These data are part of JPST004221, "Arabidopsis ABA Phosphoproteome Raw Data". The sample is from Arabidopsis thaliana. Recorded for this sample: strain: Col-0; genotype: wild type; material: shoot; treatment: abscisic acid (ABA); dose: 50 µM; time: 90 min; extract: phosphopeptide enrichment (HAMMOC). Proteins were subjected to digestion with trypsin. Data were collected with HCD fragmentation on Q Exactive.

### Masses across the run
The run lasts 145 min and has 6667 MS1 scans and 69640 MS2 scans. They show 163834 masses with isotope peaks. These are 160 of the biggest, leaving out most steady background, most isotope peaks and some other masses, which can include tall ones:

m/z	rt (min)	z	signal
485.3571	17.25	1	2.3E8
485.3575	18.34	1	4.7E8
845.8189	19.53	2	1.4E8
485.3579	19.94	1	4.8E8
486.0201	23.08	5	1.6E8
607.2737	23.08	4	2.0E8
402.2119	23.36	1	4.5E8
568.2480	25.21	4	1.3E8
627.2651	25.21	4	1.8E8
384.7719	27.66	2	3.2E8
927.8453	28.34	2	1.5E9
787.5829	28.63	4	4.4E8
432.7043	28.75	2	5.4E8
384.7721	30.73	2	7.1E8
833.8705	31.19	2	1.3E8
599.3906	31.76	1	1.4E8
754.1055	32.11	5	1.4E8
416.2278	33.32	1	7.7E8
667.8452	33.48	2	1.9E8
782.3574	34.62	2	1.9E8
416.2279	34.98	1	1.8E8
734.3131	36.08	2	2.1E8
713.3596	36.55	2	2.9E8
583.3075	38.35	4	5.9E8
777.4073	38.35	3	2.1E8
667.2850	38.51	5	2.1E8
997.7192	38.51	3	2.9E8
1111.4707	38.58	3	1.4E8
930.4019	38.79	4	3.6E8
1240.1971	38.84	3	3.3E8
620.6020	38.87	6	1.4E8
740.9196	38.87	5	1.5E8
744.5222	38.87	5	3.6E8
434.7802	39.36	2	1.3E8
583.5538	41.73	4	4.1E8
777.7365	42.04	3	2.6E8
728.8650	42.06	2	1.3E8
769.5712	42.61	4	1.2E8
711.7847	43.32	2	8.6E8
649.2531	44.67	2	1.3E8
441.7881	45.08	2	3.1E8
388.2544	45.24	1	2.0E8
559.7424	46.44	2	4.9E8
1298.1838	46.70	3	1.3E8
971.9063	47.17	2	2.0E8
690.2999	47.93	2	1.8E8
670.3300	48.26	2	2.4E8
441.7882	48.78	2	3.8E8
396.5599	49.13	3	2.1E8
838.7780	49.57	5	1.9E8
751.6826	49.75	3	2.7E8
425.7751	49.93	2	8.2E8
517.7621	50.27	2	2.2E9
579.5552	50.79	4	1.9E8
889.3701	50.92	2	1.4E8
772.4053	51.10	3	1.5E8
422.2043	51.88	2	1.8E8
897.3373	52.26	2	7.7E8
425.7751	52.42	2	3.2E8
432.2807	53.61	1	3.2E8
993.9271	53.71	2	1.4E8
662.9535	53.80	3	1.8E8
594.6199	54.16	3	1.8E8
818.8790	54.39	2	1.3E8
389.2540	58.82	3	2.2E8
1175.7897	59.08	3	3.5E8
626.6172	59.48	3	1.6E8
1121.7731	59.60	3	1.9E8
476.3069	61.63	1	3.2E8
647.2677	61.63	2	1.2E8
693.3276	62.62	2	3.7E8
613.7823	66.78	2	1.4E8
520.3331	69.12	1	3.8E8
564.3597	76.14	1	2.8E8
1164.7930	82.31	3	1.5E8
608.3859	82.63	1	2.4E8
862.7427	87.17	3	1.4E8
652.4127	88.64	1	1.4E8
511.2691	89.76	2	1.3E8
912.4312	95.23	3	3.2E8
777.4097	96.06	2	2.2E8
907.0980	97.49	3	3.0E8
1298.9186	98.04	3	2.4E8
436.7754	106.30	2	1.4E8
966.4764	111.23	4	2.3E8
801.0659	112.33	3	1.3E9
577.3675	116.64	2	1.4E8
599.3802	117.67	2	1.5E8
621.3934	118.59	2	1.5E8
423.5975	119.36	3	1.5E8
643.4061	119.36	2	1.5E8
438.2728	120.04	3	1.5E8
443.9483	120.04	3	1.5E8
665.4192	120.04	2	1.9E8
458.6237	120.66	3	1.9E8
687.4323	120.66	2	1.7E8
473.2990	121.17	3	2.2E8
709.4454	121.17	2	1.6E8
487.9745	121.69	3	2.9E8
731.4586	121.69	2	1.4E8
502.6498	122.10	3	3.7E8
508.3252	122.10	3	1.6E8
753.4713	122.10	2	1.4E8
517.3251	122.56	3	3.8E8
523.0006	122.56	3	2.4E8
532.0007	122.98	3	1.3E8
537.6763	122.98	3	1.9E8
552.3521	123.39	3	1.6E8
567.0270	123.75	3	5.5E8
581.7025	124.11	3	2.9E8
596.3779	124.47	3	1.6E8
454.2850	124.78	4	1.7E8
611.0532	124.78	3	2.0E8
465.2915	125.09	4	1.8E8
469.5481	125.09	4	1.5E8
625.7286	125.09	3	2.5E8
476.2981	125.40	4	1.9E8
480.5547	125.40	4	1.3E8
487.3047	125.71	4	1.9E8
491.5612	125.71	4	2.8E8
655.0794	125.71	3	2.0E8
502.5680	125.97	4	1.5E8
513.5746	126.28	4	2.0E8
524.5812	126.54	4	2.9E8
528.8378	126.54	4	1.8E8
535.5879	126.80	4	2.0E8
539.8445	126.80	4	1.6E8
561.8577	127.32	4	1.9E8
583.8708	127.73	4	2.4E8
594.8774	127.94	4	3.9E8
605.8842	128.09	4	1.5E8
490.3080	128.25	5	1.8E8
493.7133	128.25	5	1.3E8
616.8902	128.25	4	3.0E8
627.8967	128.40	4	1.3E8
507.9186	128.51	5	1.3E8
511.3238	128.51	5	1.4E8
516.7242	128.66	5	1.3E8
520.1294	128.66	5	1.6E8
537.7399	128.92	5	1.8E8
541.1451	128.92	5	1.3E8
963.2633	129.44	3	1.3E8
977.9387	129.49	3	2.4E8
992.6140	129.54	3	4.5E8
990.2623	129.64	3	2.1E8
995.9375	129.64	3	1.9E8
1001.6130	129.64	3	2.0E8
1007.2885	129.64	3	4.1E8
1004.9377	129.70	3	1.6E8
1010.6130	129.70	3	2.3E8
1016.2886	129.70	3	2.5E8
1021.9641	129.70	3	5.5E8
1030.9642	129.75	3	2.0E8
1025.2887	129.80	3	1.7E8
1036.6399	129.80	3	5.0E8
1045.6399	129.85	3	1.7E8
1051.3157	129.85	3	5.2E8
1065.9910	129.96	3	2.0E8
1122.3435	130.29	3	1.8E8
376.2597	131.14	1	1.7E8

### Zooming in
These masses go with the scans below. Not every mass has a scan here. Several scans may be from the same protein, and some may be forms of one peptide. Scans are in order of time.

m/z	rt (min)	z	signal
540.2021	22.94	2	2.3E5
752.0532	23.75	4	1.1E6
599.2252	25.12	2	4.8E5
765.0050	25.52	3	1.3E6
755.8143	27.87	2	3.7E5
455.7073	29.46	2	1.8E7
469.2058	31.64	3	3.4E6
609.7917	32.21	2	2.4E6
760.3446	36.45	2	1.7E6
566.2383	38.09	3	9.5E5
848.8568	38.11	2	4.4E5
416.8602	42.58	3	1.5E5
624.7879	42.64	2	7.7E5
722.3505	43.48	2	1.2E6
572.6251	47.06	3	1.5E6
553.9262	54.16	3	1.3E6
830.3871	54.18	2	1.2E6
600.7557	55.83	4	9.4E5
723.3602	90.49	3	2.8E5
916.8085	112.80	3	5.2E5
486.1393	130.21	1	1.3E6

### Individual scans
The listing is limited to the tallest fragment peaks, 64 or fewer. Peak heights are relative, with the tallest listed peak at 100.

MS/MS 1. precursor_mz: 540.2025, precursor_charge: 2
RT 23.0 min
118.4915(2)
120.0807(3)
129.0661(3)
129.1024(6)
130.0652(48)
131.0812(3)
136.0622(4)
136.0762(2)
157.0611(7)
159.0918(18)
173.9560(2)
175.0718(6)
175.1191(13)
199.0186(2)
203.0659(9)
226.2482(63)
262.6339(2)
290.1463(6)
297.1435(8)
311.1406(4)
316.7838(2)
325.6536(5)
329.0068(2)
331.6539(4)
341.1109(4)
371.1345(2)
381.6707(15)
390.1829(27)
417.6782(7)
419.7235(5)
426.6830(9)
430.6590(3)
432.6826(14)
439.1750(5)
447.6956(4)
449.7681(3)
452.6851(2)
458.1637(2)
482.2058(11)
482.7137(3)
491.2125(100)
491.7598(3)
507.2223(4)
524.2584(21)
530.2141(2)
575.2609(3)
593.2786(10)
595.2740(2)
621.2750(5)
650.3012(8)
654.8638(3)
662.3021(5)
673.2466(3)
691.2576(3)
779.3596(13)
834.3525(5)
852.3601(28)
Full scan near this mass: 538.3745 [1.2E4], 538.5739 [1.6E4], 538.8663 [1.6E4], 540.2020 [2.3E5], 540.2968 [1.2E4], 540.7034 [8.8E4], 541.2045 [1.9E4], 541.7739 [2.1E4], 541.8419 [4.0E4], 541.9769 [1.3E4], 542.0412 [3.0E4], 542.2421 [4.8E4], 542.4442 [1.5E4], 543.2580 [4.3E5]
Annotated peaks:
y1+: 175.1191
y2+: 290.1463
y4+: 524.2584
y4++: 262.6339
y5+: 691.2576
y6++: 439.1750
b2+: 203.0659
y5-H3PO4+: 593.2786
y5-H2O+: 673.2466
y5-H3PO4++: 297.1435
y6-H3PO4+: 779.3596
y6-H3PO4++: 390.1829
y6-NH3++: 430.6590
y7-H3PO4++: 447.6956
b3-H2O+: 371.1345
b4-H3PO4+: 458.1637
a2+: 175.0718
prec-H3PO4++: 491.2125
immonium W: 159.0918
Peptide matches:
1. SDWS(+79.97)PHDR 0.99
Protein: Histone-lysine N-methyltransferase ATXR3 (ATXR3, O23372)

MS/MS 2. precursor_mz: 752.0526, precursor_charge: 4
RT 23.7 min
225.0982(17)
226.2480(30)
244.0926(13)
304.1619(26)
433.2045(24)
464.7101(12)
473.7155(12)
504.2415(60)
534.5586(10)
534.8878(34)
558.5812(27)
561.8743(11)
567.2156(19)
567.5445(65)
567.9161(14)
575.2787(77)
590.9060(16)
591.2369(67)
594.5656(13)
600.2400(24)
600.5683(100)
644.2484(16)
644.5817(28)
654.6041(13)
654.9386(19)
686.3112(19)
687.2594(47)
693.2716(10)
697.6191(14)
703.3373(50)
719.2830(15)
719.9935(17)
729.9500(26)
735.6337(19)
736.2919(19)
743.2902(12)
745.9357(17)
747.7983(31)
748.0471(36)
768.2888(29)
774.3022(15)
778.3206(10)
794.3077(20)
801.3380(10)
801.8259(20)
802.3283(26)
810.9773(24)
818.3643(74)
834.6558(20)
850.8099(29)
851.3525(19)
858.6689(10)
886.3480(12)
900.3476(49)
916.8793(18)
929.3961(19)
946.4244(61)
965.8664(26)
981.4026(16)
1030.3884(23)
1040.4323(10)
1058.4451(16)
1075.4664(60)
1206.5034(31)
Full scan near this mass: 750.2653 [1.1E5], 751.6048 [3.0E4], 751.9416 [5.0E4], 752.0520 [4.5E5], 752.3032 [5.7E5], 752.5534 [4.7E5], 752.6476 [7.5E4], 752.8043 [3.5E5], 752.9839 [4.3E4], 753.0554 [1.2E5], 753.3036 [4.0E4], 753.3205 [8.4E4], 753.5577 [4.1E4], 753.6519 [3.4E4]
Annotated peaks: -
Peptide matches: no peptide assigned

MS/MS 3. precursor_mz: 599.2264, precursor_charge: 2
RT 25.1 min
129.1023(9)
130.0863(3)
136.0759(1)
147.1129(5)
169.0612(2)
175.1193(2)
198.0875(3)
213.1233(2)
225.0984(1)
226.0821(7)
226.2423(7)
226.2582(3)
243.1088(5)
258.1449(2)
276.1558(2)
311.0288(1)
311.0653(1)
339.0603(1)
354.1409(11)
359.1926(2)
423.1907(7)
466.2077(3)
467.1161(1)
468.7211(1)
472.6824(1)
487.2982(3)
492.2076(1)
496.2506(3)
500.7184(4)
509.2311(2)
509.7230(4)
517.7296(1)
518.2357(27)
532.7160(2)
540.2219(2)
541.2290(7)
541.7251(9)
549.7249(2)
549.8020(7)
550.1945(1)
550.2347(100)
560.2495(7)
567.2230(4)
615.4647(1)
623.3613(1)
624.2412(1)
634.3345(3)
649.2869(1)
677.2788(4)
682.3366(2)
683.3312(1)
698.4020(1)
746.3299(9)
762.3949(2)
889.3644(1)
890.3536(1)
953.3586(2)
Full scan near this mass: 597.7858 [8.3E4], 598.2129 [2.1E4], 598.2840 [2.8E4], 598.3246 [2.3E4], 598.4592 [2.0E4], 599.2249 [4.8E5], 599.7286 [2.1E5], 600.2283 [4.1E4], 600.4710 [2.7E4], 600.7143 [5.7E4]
Annotated peaks:
y1+: 147.1129
y2+: 276.1558
y3+: 423.1907
y4+: 560.2495
y5+: 746.3299
y7++: 466.2077
y1-H2O+: 129.1023
y1-NH3+: 130.0863
y2-H2O+: 258.1449
y3-CH4SO+: 359.1926
y4-CH4SO+: 496.2506
y8-H3PO4++: 500.7184
b2-H3PO4+: 169.0612
b3-H3PO4+: 226.0821
b4-H3PO4+: 354.1409
b5-H3PO4+: 540.2219
b6-H3PO4+: 677.2788
b8-H3PO4+: 953.3586
prec-H3PO4++: 550.2347
prec-CH4SO++: 567.2230
Peptide matches:
1. (+42.01)-GS(+79.97)GQWHM(+15.99)EK 0.99
Protein: Glucose-6-phosphate 1-dehydrogenase 5, cytoplasmic (G6PD5, Q9LK23)

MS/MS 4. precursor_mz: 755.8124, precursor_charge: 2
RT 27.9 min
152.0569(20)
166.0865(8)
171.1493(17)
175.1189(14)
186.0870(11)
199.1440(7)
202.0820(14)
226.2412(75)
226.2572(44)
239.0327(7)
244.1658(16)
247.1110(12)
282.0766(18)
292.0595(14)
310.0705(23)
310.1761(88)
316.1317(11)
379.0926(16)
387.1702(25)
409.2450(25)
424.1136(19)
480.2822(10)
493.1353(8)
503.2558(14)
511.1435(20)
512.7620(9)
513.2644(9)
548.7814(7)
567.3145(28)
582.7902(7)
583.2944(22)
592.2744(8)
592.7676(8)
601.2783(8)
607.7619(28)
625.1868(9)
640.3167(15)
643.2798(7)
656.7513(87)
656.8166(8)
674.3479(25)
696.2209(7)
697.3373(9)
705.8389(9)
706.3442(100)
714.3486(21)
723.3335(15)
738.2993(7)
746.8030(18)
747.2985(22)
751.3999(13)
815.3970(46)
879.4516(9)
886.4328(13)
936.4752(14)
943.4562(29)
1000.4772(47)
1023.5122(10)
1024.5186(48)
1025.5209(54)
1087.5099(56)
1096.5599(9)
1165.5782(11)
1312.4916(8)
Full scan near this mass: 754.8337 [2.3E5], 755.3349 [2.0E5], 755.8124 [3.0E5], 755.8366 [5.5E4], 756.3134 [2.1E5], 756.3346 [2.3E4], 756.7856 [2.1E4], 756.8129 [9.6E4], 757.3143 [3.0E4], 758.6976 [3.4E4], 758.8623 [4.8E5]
Annotated peaks:
y2+: 310.1761
y3+: 409.2450
y4+: 480.2822
y5+: 567.3145
y6+: 714.3486
y7+: 815.3970
y8+: 886.4328
y9+: 943.4562
y10+: 1000.4772
y11+: 1087.5099
y12++: 601.2783
b2+: 239.0327
b3+: 310.0705
b4+: 424.1136
b5+: 511.1435
b7+: 625.1868
b8+: 696.2209
y7-CH4SO+: 751.3999
y9-CH4SO+: 879.4516
y10-CH4SO+: 936.4752
y11-CH4SO+: 1023.5122
y12-H2O++: 592.2744
y12-NH3++: 592.7676
b3-H2O+: 292.0595
b5-H2O+: 493.1353
a3+: 282.0766
prec-H2O++: 746.8030
prec-NH3++: 747.2985
internal GGA: 186.0870
internal SGG: 202.0820
Peptide matches:
1. C(+47.98)SANSGGATM(+15.99)SAVYK 0.85
Protein: Ferredoxin-3, chloroplastic (FD3, Q9ZQG8)

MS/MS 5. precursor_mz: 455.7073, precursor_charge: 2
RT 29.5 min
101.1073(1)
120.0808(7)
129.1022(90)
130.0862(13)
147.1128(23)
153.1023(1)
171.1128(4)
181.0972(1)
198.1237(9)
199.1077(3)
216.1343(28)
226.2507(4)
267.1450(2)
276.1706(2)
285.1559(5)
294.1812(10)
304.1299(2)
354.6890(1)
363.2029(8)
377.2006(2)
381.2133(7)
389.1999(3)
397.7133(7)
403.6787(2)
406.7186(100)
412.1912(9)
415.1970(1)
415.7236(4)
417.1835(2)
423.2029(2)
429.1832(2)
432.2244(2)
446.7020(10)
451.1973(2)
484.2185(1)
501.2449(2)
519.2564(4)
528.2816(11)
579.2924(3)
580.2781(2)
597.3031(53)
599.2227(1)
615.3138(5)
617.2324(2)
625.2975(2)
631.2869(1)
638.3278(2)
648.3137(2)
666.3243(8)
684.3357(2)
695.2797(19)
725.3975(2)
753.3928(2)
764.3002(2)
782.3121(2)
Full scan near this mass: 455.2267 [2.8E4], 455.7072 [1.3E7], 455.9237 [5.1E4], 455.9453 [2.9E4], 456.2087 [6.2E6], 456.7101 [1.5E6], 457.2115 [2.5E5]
Annotated peaks:
y1+: 147.1128
y2+: 294.1812
y3+: 381.2133
y4+: 528.2816
y5+: 695.2797
y6++: 412.1912
b2+: 216.1343
b5+: 617.2324
b6+: 764.3002
y1-H2O+: 129.1022
y1-NH3+: 130.0862
y2-H2O+: 276.1706
y3-H2O+: 363.2029
y5-H3PO4+: 597.3031
y6-H3PO4+: 725.3975
y6-NH3++: 403.6787
b2-H2O+: 198.1237
b2-NH3+: 199.1077
b3-H3PO4+: 285.1559
b4-H3PO4+: 432.2244
b5-H3PO4+: 519.2564
b5-H2O+: 599.2227
b6-H3PO4+: 666.3243
prec-H3PO4++: 406.7186
prec-H2O++: 446.7020
immonium K: 101.1073
immonium F: 120.0808
Peptide matches:
1. SKS(+79.97)FSFK 0.98
Protein: 3-phosphoinositide-dependent protein kinase 1 (PDPK1, Q9XF67)

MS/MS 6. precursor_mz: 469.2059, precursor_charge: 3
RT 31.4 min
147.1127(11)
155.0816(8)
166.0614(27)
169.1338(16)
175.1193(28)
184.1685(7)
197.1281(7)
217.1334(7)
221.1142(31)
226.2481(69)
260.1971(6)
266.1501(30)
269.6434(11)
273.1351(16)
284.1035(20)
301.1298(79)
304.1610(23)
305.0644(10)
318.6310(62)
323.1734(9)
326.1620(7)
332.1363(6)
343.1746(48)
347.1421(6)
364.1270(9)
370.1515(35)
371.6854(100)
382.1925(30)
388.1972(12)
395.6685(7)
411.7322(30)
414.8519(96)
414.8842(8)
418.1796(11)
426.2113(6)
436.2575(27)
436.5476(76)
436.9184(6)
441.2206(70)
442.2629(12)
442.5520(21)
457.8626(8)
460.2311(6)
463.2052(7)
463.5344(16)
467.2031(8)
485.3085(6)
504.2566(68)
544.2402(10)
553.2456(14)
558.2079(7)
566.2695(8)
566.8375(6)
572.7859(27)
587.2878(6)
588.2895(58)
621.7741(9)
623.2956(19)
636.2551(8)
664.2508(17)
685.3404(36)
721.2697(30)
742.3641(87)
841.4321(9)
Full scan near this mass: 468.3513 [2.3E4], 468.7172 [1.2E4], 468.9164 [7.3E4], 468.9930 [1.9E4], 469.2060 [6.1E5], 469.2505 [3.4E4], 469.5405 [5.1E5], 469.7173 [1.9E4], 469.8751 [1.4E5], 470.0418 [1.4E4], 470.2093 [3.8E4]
Annotated peaks:
y1+: 175.1193
y2+: 304.1610
y3+: 441.2206
y3++: 221.1142
y4+: 588.2895
y5+: 685.3404
y5++: 343.1746
y6+: 742.3641
y6++: 371.6854
y7+: 841.4321
y9++: 553.2456
y10++: 621.7741
y10+++: 414.8519
b2+: 301.1298
b5+: 664.2508
b6+: 721.2697
y9-H3PO4++: 504.2566
y9-H2O++: 544.2402
y10-H3PO4++: 572.7859
b3-H3PO4+: 370.1515
b4-H3PO4+: 467.2031
b5-H3PO4+: 566.2695
b6-H3PO4+: 623.2956
a2+: 273.1351
a5+: 636.2551
prec-H3PO4+++: 436.5476
prec-H2O+++: 463.2052
prec-NH3+++: 463.5344
internal GP: 155.0816
internal PV-CO: 169.1338
internal PV: 197.1281
internal HS(+79.97): 305.0644
internal S(+79.97)PV: 364.1270
Peptide matches:
1. YHS(+79.97)PVGPFHER 0.99
Protein: hypothetical protein (At1g51580, A0A178WDD2)

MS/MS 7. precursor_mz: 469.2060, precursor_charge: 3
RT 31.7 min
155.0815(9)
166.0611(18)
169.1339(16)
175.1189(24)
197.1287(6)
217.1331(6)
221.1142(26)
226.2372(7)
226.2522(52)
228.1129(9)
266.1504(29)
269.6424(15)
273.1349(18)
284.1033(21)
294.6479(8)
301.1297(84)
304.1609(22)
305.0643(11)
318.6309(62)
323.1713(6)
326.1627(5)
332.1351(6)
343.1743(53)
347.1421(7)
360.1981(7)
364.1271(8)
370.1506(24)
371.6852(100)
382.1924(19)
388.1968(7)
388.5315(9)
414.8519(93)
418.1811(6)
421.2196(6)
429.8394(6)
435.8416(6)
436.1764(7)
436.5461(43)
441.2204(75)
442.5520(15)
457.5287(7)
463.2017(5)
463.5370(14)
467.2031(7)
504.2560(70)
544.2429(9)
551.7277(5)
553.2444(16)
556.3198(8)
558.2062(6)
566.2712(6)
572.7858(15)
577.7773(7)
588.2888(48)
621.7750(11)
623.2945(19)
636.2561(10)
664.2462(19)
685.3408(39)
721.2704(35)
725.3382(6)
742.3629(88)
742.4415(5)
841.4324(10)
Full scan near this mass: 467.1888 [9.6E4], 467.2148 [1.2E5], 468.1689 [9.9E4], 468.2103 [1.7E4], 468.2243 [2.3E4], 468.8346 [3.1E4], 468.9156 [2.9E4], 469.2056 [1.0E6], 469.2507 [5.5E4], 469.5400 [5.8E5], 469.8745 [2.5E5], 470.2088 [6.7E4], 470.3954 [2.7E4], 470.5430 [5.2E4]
The same precursor as scan 6 and at about the same time. The peaks in common include that scan's y5+, y5++, y6+, y6++, y7+, y9++, y10++ and y10+++.
Annotated peaks:
y1+: 175.1189
y2+: 304.1609
y3+: 441.2204
y3++: 221.1142
y4+: 588.2888
y4++: 294.6479
y5+: 685.3408
y5++: 343.1743
y6+: 742.3629
y6++: 371.6852
y7+: 841.4324
y7++: 421.2196
y9++: 553.2444
y10++: 621.7750
y10+++: 414.8519
b2+: 301.1297
b5+: 664.2462
b6+: 721.2704
b9++: 551.7277
y6-NH3+: 725.3382
y9-H3PO4++: 504.2560
y9-H2O++: 544.2429
y10-H3PO4++: 572.7858
b3-H3PO4+: 370.1506
b4-H3PO4+: 467.2031
b5-H3PO4+: 566.2712
b6-H3PO4+: 623.2945
a2+: 273.1349
a5+: 636.2561
prec-H3PO4+++: 436.5461
prec-H2O+++: 463.2017
internal GP: 155.0815
internal PV-CO: 169.1339
internal PV: 197.1287
internal HS(+79.97): 305.0643
internal S(+79.97)PV: 364.1271
Peptide matches:
1. YHS(+79.97)PVGPFHER 0.99
Protein: hypothetical protein (At1g51580, A0A178WDD2)

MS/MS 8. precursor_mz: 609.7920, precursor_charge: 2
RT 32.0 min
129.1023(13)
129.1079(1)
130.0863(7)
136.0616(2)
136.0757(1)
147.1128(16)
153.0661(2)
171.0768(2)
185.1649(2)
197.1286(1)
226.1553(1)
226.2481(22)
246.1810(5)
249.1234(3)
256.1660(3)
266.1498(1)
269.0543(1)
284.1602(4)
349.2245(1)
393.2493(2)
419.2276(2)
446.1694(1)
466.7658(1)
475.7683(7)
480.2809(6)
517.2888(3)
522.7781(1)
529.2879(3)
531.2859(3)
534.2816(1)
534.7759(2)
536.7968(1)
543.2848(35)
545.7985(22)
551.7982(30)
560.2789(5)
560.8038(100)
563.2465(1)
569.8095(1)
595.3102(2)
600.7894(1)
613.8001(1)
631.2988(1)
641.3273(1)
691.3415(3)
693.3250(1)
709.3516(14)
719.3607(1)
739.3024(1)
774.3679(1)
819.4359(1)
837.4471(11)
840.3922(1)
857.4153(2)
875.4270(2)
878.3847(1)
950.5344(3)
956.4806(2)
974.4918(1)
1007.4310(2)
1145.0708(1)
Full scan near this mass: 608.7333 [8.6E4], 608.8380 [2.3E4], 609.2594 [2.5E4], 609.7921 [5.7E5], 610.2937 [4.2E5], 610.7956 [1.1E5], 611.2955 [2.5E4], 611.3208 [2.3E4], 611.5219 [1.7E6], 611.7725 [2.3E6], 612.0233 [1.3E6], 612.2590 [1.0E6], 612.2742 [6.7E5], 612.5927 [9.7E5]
Annotated peaks:
y1+: 147.1128
y2+: 246.1810
y3+: 393.2493
y4+: 480.2809
y5+: 595.3102
y6+: 709.3516
y7+: 837.4471
y7++: 419.2276
y8+: 950.5344
y8++: 475.7683
b2+: 269.0543
b6+: 739.3024
y1-H2O+: 129.1023
y1-NH3+: 130.0863
y6-H2O+: 691.3415
y7-H2O+: 819.4359
y8-H2O++: 466.7658
y9-H3PO4++: 517.2888
b2-H3PO4+: 171.0768
b3-H3PO4+: 284.1602
b6-H3PO4+: 641.3273
b8-H3PO4+: 875.4270
b9-H3PO4+: 974.4918
prec-H3PO4++: 560.8038
prec-H2O++: 600.7894
Peptide matches:
1. ST(+79.97)LKNDSFVK 0.90
2. S(+79.97)TLKNDSFVK 0.10
Protein: Glucose-6-phosphate 1-dehydrogenase 5, cytoplasmic (G6PD5, Q9LK23)

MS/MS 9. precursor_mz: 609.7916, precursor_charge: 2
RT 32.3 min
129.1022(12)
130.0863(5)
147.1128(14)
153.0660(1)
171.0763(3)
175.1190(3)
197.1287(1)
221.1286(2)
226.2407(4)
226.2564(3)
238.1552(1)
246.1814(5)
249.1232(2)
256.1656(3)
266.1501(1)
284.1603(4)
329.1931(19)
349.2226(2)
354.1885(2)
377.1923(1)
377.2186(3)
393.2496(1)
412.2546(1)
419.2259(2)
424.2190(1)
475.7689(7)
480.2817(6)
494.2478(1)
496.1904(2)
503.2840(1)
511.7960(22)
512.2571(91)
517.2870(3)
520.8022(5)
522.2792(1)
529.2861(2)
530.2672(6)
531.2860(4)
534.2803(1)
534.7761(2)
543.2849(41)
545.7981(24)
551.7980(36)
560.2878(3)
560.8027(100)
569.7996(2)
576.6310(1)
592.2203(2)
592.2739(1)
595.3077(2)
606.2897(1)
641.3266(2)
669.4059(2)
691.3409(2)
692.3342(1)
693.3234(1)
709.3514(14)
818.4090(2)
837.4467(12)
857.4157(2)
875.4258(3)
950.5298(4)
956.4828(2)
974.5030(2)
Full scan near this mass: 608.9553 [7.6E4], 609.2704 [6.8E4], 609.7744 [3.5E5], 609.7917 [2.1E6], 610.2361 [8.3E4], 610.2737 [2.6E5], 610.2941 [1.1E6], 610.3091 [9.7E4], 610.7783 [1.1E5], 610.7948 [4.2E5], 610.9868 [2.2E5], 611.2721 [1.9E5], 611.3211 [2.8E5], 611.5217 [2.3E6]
Same precursor as scan 8 and at about the same time. Recurring here: scan 8's y3+, y4+, y5+, y6+, y7+, y7++, y8+ and y8++.
Annotated peaks:
y1+: 147.1128
y2+: 246.1814
y3+: 393.2496
y4+: 480.2817
y5+: 595.3077
y6+: 709.3514
y7+: 837.4467
y7++: 419.2259
y8+: 950.5298
y8++: 475.7689
y1-H2O+: 129.1022
y1-NH3+: 130.0863
y6-H2O+: 691.3409
y9-H3PO4++: 517.2870
b2-H3PO4+: 171.0763
b3-H3PO4+: 284.1603
b4-H3PO4+: 412.2546
b6-H3PO4+: 641.3266
b8-H3PO4+: 875.4258
b9-H3PO4+: 974.5030
prec-H3PO4++: 560.8027
Peptide matches:
1. ST(+79.97)LKNDSFVK 0.90
2. S(+79.97)TLKNDSFVK 0.10
Protein: Glucose-6-phosphate 1-dehydrogenase 5, cytoplasmic (G6PD5, Q9LK23)

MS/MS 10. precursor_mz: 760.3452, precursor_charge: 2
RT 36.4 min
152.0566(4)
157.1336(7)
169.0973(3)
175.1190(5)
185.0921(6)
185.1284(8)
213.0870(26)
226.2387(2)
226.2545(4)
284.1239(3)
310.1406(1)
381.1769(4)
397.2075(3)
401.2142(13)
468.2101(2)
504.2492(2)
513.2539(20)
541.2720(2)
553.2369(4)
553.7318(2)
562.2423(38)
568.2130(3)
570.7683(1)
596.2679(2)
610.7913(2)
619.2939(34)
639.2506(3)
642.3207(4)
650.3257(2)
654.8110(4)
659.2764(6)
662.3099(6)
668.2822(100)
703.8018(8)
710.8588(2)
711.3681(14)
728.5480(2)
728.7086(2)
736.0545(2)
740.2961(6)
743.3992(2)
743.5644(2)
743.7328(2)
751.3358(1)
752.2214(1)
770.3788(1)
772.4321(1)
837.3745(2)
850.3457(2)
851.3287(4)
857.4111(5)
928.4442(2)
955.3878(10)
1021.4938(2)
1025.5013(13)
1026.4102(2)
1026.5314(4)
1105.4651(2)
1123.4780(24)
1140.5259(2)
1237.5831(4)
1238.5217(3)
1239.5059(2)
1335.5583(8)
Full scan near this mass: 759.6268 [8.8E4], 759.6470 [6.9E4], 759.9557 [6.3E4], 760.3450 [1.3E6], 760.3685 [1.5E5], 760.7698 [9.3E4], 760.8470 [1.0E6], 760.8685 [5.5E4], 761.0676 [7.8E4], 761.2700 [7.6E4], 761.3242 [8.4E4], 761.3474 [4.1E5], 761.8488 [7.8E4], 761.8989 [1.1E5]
Annotated peaks:
y1+: 175.1190
y3+: 401.2142
y4+: 568.2130
y5+: 639.2506
y6+: 740.2961
y8+: 955.3878
y10+: 1123.4780
y10++: 562.2423
y12+: 1335.5583
y12++: 668.2822
y13++: 703.8018
b2+: 185.1284
b4+: 397.2075
y5-H3PO4+: 541.2720
y6-H3PO4+: 642.3207
y7-H3PO4+: 770.3788
y7-H2O+: 850.3457
y7-NH3+: 851.3287
y8-H3PO4+: 857.4111
y9-H3PO4+: 928.4442
y10-H3PO4+: 1025.5013
y10-H2O+: 1105.4651
y10-H3PO4++: 513.2539
y10-H2O++: 553.2369
y10-NH3++: 553.7318
y11-H3PO4+: 1140.5259
y11-H3PO4++: 570.7683
y12-H3PO4+: 1237.5831
y12-H3PO4++: 619.2939
y12-H2O++: 659.2764
y13-H3PO4++: 654.8110
b11-H3PO4+: 1021.4938
a2+: 157.1336
prec-H2O++: 751.3358
internal AP: 169.0973
internal PD-CO: 185.0921
internal PD: 213.0870
internal APD: 284.1239
internal PDP: 310.1406
internal APDP: 381.1769
internal PDPAS: 468.2101
internal PDPASQ: 596.2679
Peptide matches:
1. LAPDPASQTAS(+79.97)PER 0.99
Protein: 3-phosphoinositide-dependent protein kinase 1 (PDPK1, Q9XF67)

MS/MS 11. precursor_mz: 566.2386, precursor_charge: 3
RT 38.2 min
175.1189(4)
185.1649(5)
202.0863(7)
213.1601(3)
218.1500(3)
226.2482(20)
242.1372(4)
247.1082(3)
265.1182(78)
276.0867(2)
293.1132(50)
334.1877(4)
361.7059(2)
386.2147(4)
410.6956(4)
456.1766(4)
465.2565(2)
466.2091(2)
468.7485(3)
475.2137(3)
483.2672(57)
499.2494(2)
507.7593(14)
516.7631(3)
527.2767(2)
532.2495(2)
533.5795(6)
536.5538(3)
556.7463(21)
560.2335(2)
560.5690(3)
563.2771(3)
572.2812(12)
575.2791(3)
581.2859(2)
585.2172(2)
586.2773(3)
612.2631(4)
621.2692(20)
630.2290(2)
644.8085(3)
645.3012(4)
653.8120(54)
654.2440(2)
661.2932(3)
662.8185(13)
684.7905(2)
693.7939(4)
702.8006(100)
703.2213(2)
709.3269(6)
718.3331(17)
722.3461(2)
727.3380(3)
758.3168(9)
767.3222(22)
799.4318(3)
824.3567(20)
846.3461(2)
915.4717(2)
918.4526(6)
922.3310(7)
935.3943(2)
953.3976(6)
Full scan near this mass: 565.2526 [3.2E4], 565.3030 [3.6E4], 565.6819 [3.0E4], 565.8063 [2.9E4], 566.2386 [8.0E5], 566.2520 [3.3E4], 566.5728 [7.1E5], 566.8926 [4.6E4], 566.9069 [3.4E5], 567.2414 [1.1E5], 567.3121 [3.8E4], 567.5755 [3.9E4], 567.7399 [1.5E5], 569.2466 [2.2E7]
Annotated peaks:
y1+: 175.1189
y4+: 386.2147
y5+: 483.2672
y5++: 242.1372
y7++: 410.6956
y8++: 475.2137
y9++: 556.7463
y10++: 621.2692
y11++: 702.8006
y12++: 767.3222
b2+: 293.1132
b3+: 456.1766
b4+: 585.2172
y7-H3PO4++: 361.7059
y8-H2O++: 466.2091
y9-H3PO4++: 507.7593
y10-H3PO4++: 572.2812
y10-H2O++: 612.2631
y11-H3PO4++: 653.8120
y11-H2O++: 693.7939
y12-H3PO4++: 718.3331
y12-H2O++: 758.3168
a2+: 265.1182
prec-H3PO4+++: 533.5795
prec-H2O+++: 560.2335
internal YERT(+79.97): 630.2290
prec-H2O+++ 13C: 560.5690
Peptide matches:
1. YEYEYERT(+79.97)PPGGR 0.99
Protein: Histone-lysine N-methyltransferase ATXR3 (ATXR3, O23372)

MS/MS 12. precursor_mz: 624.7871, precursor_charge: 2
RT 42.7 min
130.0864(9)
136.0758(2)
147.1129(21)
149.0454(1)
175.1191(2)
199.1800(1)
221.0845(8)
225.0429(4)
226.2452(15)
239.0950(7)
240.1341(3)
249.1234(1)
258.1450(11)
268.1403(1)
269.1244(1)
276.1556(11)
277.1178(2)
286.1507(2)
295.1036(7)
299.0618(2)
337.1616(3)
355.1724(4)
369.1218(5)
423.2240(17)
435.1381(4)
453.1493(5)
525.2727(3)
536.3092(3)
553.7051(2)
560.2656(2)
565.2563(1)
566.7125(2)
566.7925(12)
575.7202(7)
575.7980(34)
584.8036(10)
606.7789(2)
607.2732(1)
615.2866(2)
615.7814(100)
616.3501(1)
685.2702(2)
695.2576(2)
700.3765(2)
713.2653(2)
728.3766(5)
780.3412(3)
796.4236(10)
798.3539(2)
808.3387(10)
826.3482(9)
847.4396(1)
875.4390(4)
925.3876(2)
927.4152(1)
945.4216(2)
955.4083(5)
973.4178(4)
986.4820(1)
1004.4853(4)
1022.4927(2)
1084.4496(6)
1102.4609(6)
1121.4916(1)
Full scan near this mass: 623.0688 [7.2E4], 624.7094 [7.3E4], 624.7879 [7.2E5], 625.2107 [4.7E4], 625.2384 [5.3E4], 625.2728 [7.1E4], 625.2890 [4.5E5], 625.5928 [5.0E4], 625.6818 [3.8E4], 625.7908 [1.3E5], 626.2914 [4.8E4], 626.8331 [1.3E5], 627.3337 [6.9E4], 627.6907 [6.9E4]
Annotated peaks:
y1+: 147.1129
y2+: 276.1556
y3+: 423.2240
y4+: 536.3092
y6+: 796.4236
y8++: 560.2656
b2+: 286.1507
b3+: 453.1493
b5+: 713.2653
b6+: 826.3482
b7+: 973.4178
b8+: 1102.4609
y1-NH3+: 130.0864
y2-H2O+: 258.1450
b2-H2O+: 268.1403
b2-NH3+: 269.1244
b3-H3PO4+: 355.1724
b3-H2O+: 435.1381
b5-H3PO4+: 615.2866
b5-H2O+: 695.2576
b6-H3PO4+: 728.3766
b6-H2O+: 808.3387
b7-H3PO4+: 875.4390
b7-H2O+: 955.4083
b8-H3PO4+: 1004.4853
b8-H2O+: 1084.4496
a5+: 685.2702
a6+: 798.3539
a7+: 945.4216
prec-H3PO4++: 575.7980
prec-H2O++: 615.7814
internal FE-CO: 249.1234
internal FE: 277.1178
immonium Y: 136.0758
Peptide matches:
1. ERS(+79.97)PYIFEK 0.99
Protein: Histone-lysine N-methyltransferase ATXR3 (ATXR3, O23372)

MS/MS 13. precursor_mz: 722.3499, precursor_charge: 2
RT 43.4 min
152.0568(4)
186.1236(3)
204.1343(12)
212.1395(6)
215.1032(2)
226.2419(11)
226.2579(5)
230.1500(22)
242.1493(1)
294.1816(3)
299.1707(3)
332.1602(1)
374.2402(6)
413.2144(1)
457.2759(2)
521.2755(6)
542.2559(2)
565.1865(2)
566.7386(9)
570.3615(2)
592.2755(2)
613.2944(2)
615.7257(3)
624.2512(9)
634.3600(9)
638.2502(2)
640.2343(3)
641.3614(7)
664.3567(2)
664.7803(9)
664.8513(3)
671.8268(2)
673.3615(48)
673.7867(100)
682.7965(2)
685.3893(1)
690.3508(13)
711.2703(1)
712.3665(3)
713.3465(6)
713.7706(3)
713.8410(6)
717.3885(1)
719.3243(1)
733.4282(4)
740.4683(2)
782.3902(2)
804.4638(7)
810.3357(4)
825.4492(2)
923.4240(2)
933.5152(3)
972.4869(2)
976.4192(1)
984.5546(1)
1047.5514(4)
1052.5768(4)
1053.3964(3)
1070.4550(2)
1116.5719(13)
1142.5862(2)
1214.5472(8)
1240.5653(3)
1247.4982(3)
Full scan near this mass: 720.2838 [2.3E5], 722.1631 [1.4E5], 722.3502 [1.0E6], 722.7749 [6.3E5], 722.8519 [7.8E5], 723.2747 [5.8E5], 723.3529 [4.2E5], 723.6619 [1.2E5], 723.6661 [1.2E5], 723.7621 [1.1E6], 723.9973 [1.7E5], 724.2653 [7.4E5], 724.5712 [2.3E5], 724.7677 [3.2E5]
Annotated peaks:
y2+: 204.1343
y4+: 374.2402
y5+: 521.2755
y6+: 634.3600
y7+: 733.4282
y8+: 804.4638
y9+: 933.5152
y10+: 1047.5514
y11+: 1214.5472
y12++: 671.8268
b2+: 230.1500
b5+: 640.2343
b6+: 711.2703
b7+: 810.3357
b8+: 923.4240
b9+: 1070.4550
b11+: 1240.5653
y2-H2O+: 186.1236
y5-CH4SO+: 457.2759
y6-CH4SO+: 570.3615
y8-CH4SO+: 740.4683
y11-H3PO4+: 1116.5719
b2-H2O+: 212.1395
b3-H3PO4+: 299.1707
b4-H3PO4+: 413.2144
b5-H3PO4+: 542.2559
b6-H3PO4+: 613.2944
b7-H3PO4+: 712.3665
b8-H3PO4+: 825.4492
b9-H3PO4+: 972.4869
b11-H3PO4+: 1142.5862
prec-H3PO4++: 673.3615
prec-CH4SO++: 690.3508
prec-H2O++: 713.3465
prec-NH3++: 713.8410
Peptide matches:
1. TKS(+79.97)NEAVLM(+15.99)GIGK 0.99
Protein: Eukaryotic translation initiation factor isoform 4E (EIF(ISO)4E, O04663)

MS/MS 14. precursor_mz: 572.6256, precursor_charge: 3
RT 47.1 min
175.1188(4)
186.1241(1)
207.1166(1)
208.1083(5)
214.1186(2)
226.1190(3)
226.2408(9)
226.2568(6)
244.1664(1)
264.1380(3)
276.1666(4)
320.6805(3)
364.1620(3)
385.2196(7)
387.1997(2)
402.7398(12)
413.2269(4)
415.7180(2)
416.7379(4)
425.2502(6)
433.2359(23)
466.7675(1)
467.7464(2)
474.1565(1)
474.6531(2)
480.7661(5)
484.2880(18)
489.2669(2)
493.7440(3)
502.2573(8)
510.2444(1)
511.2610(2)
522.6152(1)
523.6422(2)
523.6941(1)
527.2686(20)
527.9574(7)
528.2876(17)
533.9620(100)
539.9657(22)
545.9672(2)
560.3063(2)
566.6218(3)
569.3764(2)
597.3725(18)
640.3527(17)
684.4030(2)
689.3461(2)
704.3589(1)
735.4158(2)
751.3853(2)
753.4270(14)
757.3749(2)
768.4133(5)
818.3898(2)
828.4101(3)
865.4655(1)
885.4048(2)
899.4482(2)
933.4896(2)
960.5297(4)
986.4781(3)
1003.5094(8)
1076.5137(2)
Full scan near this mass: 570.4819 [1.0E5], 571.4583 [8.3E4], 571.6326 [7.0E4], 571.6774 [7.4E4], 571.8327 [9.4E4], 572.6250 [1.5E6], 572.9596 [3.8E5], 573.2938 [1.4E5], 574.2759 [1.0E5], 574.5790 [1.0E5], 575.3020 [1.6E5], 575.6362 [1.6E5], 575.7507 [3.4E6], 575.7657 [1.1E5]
Annotated peaks:
y1+: 175.1188
y2+: 276.1666
y3+: 413.2269
y3++: 207.1166
y4+: 527.2686
y4++: 264.1380
y5+: 640.3527
y5++: 320.6805
y6+: 768.4133
y7+: 865.4655
y7++: 433.2359
b3+: 385.2196
b4+: 484.2880
b5+: 597.3725
b6+: 684.4030
b9+: 1076.5137
y4-NH3+: 510.2444
y6-NH3+: 751.3853
y8-H3PO4++: 467.7464
y9-H3PO4++: 511.2610
b7-H3PO4+: 753.4270
a5+: 569.3764
prec-H3PO4+++: 539.9657
prec-H2O+++: 566.6218
internal PQ: 226.1190
Peptide matches:
1. RIDVISS(+79.97)PQINHTR 0.99
Protein: Zinc-finger homeodomain protein 14 (ZHD14, Q9LQW3)

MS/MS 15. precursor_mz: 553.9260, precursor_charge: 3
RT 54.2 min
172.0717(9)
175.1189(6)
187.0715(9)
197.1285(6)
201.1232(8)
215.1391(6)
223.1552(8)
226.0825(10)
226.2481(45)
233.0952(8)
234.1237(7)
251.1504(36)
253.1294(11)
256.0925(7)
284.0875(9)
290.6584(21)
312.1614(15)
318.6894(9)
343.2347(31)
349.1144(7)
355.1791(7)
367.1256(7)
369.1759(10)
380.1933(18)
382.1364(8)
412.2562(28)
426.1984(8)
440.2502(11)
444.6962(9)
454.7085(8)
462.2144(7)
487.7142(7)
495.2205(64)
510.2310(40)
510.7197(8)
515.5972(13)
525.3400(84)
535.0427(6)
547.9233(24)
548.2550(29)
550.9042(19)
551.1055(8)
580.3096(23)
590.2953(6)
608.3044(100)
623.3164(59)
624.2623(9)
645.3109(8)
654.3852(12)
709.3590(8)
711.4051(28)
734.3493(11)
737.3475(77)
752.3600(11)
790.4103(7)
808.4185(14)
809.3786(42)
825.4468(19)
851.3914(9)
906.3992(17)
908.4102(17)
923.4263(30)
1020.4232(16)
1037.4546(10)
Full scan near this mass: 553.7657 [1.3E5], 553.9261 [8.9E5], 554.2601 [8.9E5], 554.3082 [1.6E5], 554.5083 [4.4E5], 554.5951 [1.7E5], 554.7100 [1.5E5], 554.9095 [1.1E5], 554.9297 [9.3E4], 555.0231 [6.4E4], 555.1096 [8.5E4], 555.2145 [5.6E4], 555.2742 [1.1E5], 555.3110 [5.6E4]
Annotated peaks:
y3+: 343.2347
y4+: 510.2310
y5+: 623.3164
y5++: 312.1614
y6+: 752.3600
y7+: 809.3786
y8+: 923.4263
y8++: 462.2144
b2+: 251.1504
b3+: 380.1933
b4+: 495.2205
b5+: 608.3044
b6+: 737.3475
b6++: 369.1759
b7+: 851.3914
b7++: 426.1984
b8+: 908.4102
b8++: 454.7085
b9+: 1037.4546
y4-H3PO4+: 412.2562
y5-H3PO4+: 525.3400
y6-H3PO4+: 654.3852
y6-H2O+: 734.3493
y7-H3PO4+: 711.4051
y8-H3PO4+: 825.4468
y8-NH3+: 906.3992
b5-H2O+: 590.2953
b9-NH3+: 1020.4232
b9-NH3++: 510.7197
a2+: 223.1552
a5+: 580.3096
prec-H2O+++: 547.9233
prec-NH3+++: 548.2550
internal NG: 172.0717
internal GE: 187.0715
internal PV: 197.1285
internal HED: 382.1364
Peptide matches:
1. LHEDLENGEIS(+79.97)PVK 0.99
Protein: Histone-lysine N-methyltransferase ATXR3 (ATXR3, O23372)

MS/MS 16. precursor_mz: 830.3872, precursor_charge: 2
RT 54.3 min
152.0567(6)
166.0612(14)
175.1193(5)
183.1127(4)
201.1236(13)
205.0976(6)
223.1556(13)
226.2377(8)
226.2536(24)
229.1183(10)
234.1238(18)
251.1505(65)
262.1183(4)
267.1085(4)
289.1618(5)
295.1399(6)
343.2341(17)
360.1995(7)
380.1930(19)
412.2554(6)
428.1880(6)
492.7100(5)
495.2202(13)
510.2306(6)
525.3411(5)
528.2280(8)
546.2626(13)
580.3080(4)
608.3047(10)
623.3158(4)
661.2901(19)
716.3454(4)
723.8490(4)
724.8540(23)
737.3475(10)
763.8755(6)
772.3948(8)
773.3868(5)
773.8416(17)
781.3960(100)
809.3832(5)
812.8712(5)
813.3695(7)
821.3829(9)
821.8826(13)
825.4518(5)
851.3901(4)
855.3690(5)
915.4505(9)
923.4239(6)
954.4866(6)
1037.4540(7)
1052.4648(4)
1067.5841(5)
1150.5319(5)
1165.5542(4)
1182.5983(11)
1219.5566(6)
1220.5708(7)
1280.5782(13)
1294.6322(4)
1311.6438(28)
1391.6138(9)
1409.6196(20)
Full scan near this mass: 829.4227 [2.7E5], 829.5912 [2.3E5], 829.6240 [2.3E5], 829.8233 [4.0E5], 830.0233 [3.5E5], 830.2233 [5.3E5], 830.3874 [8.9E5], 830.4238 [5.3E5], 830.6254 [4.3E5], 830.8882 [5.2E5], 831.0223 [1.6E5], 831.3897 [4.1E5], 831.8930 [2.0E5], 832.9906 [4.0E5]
The same neutral mass as scan 15, at another charge and at about the same time. The peaks in common include that scan's b6+, b7+, b9+, y3+, y4+, y5+, y7+ and y8+.
Annotated peaks:
y3+: 343.2341
y4+: 510.2306
y5+: 623.3158
y7+: 809.3832
y8+: 923.4239
y9+: 1052.4648
y10+: 1165.5542
y11+: 1280.5782
y12+: 1409.6196
y13++: 773.8416
b2+: 251.1505
b3+: 380.1930
b4+: 495.2202
b5+: 608.3047
b6+: 737.3475
b7+: 851.3901
b9+: 1037.4540
b10+: 1150.5319
y4-H3PO4+: 412.2554
y5-H3PO4+: 525.3411
y8-H3PO4+: 825.4518
y9-H3PO4+: 954.4866
y11-H3PO4+: 1182.5983
y12-H3PO4+: 1311.6438
y12-H2O+: 1391.6138
y13-H3PO4++: 724.8540
b11-H3PO4+: 1219.5566
a2+: 223.1556
a5+: 580.3080
prec-H3PO4++: 781.3960
prec-H2O++: 821.3829
internal DL-CO: 201.1236
internal DL: 229.1183
internal HE: 267.1085
prec-H2O++ 13C: 821.8826
Peptide matches:
1. LHEDLENGEIS(+79.97)PVK 0.99
Protein: Histone-lysine N-methyltransferase ATXR3 (ATXR3, O23372)

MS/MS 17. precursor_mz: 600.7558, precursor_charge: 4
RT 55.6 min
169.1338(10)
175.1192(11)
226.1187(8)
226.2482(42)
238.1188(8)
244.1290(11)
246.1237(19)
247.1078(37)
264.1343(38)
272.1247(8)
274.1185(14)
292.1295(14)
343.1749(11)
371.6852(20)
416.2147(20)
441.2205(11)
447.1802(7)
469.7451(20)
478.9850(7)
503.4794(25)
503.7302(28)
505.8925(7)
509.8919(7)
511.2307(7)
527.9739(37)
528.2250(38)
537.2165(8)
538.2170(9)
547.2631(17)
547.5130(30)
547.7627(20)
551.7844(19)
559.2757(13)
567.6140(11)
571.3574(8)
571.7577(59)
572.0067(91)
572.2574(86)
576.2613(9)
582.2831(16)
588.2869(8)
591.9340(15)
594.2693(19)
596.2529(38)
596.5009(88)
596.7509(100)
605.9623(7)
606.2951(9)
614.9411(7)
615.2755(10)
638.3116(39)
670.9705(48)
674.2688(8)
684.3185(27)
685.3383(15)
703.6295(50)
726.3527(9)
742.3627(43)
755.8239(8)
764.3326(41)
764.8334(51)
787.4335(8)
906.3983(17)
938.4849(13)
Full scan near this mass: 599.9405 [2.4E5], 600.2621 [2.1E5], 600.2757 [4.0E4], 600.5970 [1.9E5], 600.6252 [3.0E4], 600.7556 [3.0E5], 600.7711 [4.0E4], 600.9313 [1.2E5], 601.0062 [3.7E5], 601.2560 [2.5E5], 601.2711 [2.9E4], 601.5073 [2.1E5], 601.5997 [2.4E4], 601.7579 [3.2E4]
Compared with scan 7, this peptide measures about 994.40 Da heavier. Shared peaks include scan 7's y1+, y3+, y4+, y5+, y5++, y6+ and y6++.
Annotated peaks:
y1+: 175.1192
y3+: 441.2205
y4+: 588.2869
y5+: 685.3383
y5++: 343.1749
y6+: 742.3627
y6++: 371.6852
y8+: 938.4849
y8++: 469.7451
y14+++: 591.9340
y17+++: 703.6295
y17++++: 527.9739
b2+: 292.1295
b2-H2O+: 274.1185
a2+: 264.1343
prec-H3PO4++++: 576.2613
prec-H2O++++: 596.2529
prec-NH3++++: 596.5009
internal PFHE: 511.2307
internal DRYH: 572.2574
y17++++ 13C: 528.2250
prec-NH3++++ 13C: 596.7509
Peptide matches:
1. QYPAS(+79.97)PDRYHS(+79.97)PVGPFHER 0.80
2. QYPAS(+79.97)PDRY(+79.97)HSPVGPFHER 0.05
Protein: hypothetical protein (At1g51580, A0A178WDD2)

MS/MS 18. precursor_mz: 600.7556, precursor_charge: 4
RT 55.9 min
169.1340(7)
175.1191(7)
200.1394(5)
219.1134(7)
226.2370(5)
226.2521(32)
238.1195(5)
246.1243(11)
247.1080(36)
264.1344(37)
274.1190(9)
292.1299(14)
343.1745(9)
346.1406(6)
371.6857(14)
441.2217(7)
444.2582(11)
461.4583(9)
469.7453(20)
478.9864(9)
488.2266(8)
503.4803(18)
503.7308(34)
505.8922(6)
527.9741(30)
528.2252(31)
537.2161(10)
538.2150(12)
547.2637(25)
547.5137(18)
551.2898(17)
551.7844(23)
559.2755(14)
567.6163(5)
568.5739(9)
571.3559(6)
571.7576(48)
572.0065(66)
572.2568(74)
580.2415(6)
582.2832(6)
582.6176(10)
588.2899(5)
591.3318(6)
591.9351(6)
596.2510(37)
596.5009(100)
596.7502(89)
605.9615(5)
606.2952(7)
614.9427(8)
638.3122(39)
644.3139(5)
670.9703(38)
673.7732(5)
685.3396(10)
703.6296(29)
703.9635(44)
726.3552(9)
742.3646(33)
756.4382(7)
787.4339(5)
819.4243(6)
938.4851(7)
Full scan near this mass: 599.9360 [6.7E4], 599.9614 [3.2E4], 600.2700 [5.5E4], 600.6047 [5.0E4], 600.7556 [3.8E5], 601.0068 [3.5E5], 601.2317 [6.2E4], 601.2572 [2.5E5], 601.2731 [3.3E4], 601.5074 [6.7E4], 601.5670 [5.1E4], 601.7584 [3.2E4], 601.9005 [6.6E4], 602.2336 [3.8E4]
Relative to scan 7, this peptide measures about 994.40 Da heavier. The peaks in common include that scan's y1+, y3+, y4+, y5+, y5++, y6+ and y6++.
Annotated peaks:
y1+: 175.1191
y3+: 441.2217
y4+: 588.2899
y5+: 685.3396
y5++: 343.1745
y6+: 742.3646
y6++: 371.6857
y8+: 938.4851
y8++: 469.7453
y14+++: 591.9351
y17+++: 703.6296
y17++++: 527.9741
b2+: 292.1299
b2-H2O+: 274.1190
a2+: 264.1344
prec-H2O++++: 596.2510
prec-NH3++++: 596.5009
internal DRYH: 572.2568
y17++++ 13C: 528.2252
prec-NH3++++ 13C: 596.7502
y17+++ 13C: 703.9635
Peptide matches:
1. QYPAS(+79.97)PDRYHS(+79.97)PVGPFHER 0.80
2. QYPAS(+79.97)PDRY(+79.97)HSPVGPFHER 0.05
Protein: hypothetical protein (At1g51580, A0A178WDD2)

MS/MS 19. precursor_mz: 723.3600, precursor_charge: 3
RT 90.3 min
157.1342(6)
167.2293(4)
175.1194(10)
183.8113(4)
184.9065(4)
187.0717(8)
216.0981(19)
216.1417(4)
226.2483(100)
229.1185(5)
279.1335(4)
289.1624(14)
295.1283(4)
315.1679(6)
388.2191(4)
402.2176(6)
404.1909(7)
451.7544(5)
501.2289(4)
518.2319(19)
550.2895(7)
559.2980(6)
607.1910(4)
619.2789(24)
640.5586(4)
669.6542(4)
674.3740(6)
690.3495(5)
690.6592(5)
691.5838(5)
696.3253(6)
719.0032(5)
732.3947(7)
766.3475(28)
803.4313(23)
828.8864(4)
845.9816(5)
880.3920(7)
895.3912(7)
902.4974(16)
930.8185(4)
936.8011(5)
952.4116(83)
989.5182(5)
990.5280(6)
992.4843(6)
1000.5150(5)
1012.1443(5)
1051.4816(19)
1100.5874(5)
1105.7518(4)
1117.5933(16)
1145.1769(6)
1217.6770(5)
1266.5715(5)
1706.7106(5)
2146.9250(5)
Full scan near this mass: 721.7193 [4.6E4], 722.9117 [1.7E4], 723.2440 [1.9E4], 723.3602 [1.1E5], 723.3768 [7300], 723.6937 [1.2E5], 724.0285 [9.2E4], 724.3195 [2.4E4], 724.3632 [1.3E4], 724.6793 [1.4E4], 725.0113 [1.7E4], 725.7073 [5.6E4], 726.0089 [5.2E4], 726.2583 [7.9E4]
Annotated peaks:
y1+: 175.1194
y2+: 289.1624
y3+: 404.1909
y4+: 518.2319
y5+: 619.2789
y6+: 766.3475
y7+: 895.3912
y8+: 952.4116
y9+: 1051.4816
y11+: 1266.5715
b6+: 732.3947
b7+: 803.4313
b7++: 402.2176
b8+: 902.4974
b8++: 451.7544
b10+: 1117.5933
b10++: 559.2980
b10-H2O++: 550.2895
internal GE: 187.0717
internal SQ: 216.0981
internal DL: 229.1185
internal VSQ: 315.1679
Peptide matches:
1. VKDLEFAVSQVGEFTNDNR 0.99
Protein: P-loop containing nucleoside triphosphate hydrolases superfamily protein (At1g73170, A0A1P8AWP1)

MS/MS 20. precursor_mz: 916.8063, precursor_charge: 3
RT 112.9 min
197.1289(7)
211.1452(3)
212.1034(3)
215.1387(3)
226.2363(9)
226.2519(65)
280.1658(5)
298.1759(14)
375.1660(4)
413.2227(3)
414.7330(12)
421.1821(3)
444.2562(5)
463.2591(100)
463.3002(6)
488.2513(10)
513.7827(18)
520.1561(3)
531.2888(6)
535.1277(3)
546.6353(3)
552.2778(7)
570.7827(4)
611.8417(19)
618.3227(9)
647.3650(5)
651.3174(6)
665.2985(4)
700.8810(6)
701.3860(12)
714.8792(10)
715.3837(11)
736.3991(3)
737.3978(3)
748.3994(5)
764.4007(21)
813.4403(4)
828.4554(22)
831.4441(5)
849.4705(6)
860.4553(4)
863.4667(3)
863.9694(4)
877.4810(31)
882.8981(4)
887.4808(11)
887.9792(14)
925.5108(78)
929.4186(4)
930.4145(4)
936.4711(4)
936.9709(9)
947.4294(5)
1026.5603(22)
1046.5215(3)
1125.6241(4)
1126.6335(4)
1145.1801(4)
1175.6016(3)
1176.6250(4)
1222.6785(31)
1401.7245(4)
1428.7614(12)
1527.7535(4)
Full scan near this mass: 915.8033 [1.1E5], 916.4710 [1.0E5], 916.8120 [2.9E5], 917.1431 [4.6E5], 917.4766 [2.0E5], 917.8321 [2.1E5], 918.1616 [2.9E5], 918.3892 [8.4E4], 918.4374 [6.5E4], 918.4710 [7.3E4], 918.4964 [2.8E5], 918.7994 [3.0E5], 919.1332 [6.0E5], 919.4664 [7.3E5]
Annotated peaks:
y4+: 444.2562
y5+: 531.2888
y6+: 618.3227
y8+: 828.4554
y8++: 414.7330
y9+: 925.5108
y9++: 463.2591
y10+: 1026.5603
y10++: 513.7827
y11+: 1125.6241
y12+: 1222.6785
y12++: 611.8417
y13++: 647.3650
y19++: 936.4711
b2+: 211.1452
b4+: 488.2513
b6+: 764.4007
b7+: 877.4810
b11+: 1175.6016
y19-H3PO4++: 887.4808
b7-NH3+: 860.4553
b14-H3PO4+: 1428.7614
a6+: 736.3991
internal PV: 197.1289
internal PN: 212.1034
internal PVT-H2O: 280.1658
internal PVT: 298.1759
internal PNY: 375.1660
internal PNYLY: 651.3174
y19-H3PO4++ 13C: 887.9792
y19++ 13C: 936.9709
y11+ 13C: 1126.6335
Peptide matches:
1. LPNYLYIPGGSIS(+79.97)APVTPPLSSPTAR 0.80
2. LPNYLYIPGGS(+79.97)ISAPVTPPLSSPTAR 0.20
Protein: BES1/BZR1 homolog protein 4 (BEH4, Q9ZV88)

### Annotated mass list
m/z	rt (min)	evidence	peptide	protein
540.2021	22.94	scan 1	SDWS(+79.97)PHDR	ATXR3
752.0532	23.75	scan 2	unknown	-
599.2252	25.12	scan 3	(+42.01)-GS(+79.97)GQWHM(+15.99)EK	G6PD5
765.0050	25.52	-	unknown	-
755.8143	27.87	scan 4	C(+47.98)SANSGGATM(+15.99)SAVYK	FD3
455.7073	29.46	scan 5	SKS(+79.97)FSFK	PDPK1
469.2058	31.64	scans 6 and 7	YHS(+79.97)PVGPFHER	hypothetical protein (A0A178WDD2)
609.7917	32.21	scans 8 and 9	ST(+79.97)LKNDSFVK (site uncertain)	G6PD5
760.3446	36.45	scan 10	LAPDPASQTAS(+79.97)PER	PDPK1
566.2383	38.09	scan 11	YEYEYERT(+79.97)PPGGR	ATXR3
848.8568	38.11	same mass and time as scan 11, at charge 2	YEYEYERT(+79.97)PPGGR	ATXR3
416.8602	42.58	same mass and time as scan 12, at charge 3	ERS(+79.97)PYIFEK	ATXR3
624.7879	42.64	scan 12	ERS(+79.97)PYIFEK	ATXR3
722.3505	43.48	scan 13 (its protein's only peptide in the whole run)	TKS(+79.97)NEAVLM(+15.99)GIGK	EIF(ISO)4E (rests on one peptide)
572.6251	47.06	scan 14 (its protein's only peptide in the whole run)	RIDVISS(+79.97)PQINHTR	ZHD14 (rests on one peptide)
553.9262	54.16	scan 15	LHEDLENGEIS(+79.97)PVK	ATXR3
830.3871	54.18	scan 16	LHEDLENGEIS(+79.97)PVK	ATXR3
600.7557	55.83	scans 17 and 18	QYPAS(+79.97)PDRYHS(+79.97)PVGPFHER (site uncertain)	hypothetical protein (A0A178WDD2)
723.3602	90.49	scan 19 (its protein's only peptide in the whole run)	VKDLEFAVSQVGEFTNDNR	P-loop containing nucleoside triphosphate hydrolases superfamily protein (A0A1P8AWP1) (rests on one peptide)
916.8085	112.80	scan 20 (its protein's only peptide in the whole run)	LPNYLYIPGGSIS(+79.97)APVTPPLSSPTAR (site uncertain)	BEH4 (rests on one peptide)
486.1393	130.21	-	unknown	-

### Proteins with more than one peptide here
- Scans 1, 11, 12, 15 and 16: 4 peptides of Histone-lysine N-methyltransferase ATXR3 (ATXR3, O23372). These scans cover residues 153-166, 271-283, 428-435 and 450-458 of its 2335 residues.
- Scans 3, 8 and 9: 2 peptides of Glucose-6-phosphate 1-dehydrogenase 5, cytoplasmic (G6PD5, Q9LK23). These scans cover residues 2-10 and 12-21 of its 516 residues.
- Scans 5 and 10: 2 peptides of 3-phosphoinositide-dependent protein kinase 1 (PDPK1, Q9XF67). These scans cover residues 27-33 and 327-340 of its 491 residues.
- Scans 6, 7, 17 and 18: 2 peptides of hypothetical protein (At1g51580, A0A178WDD2). These scans cover residues 468-486 of its 621 residues.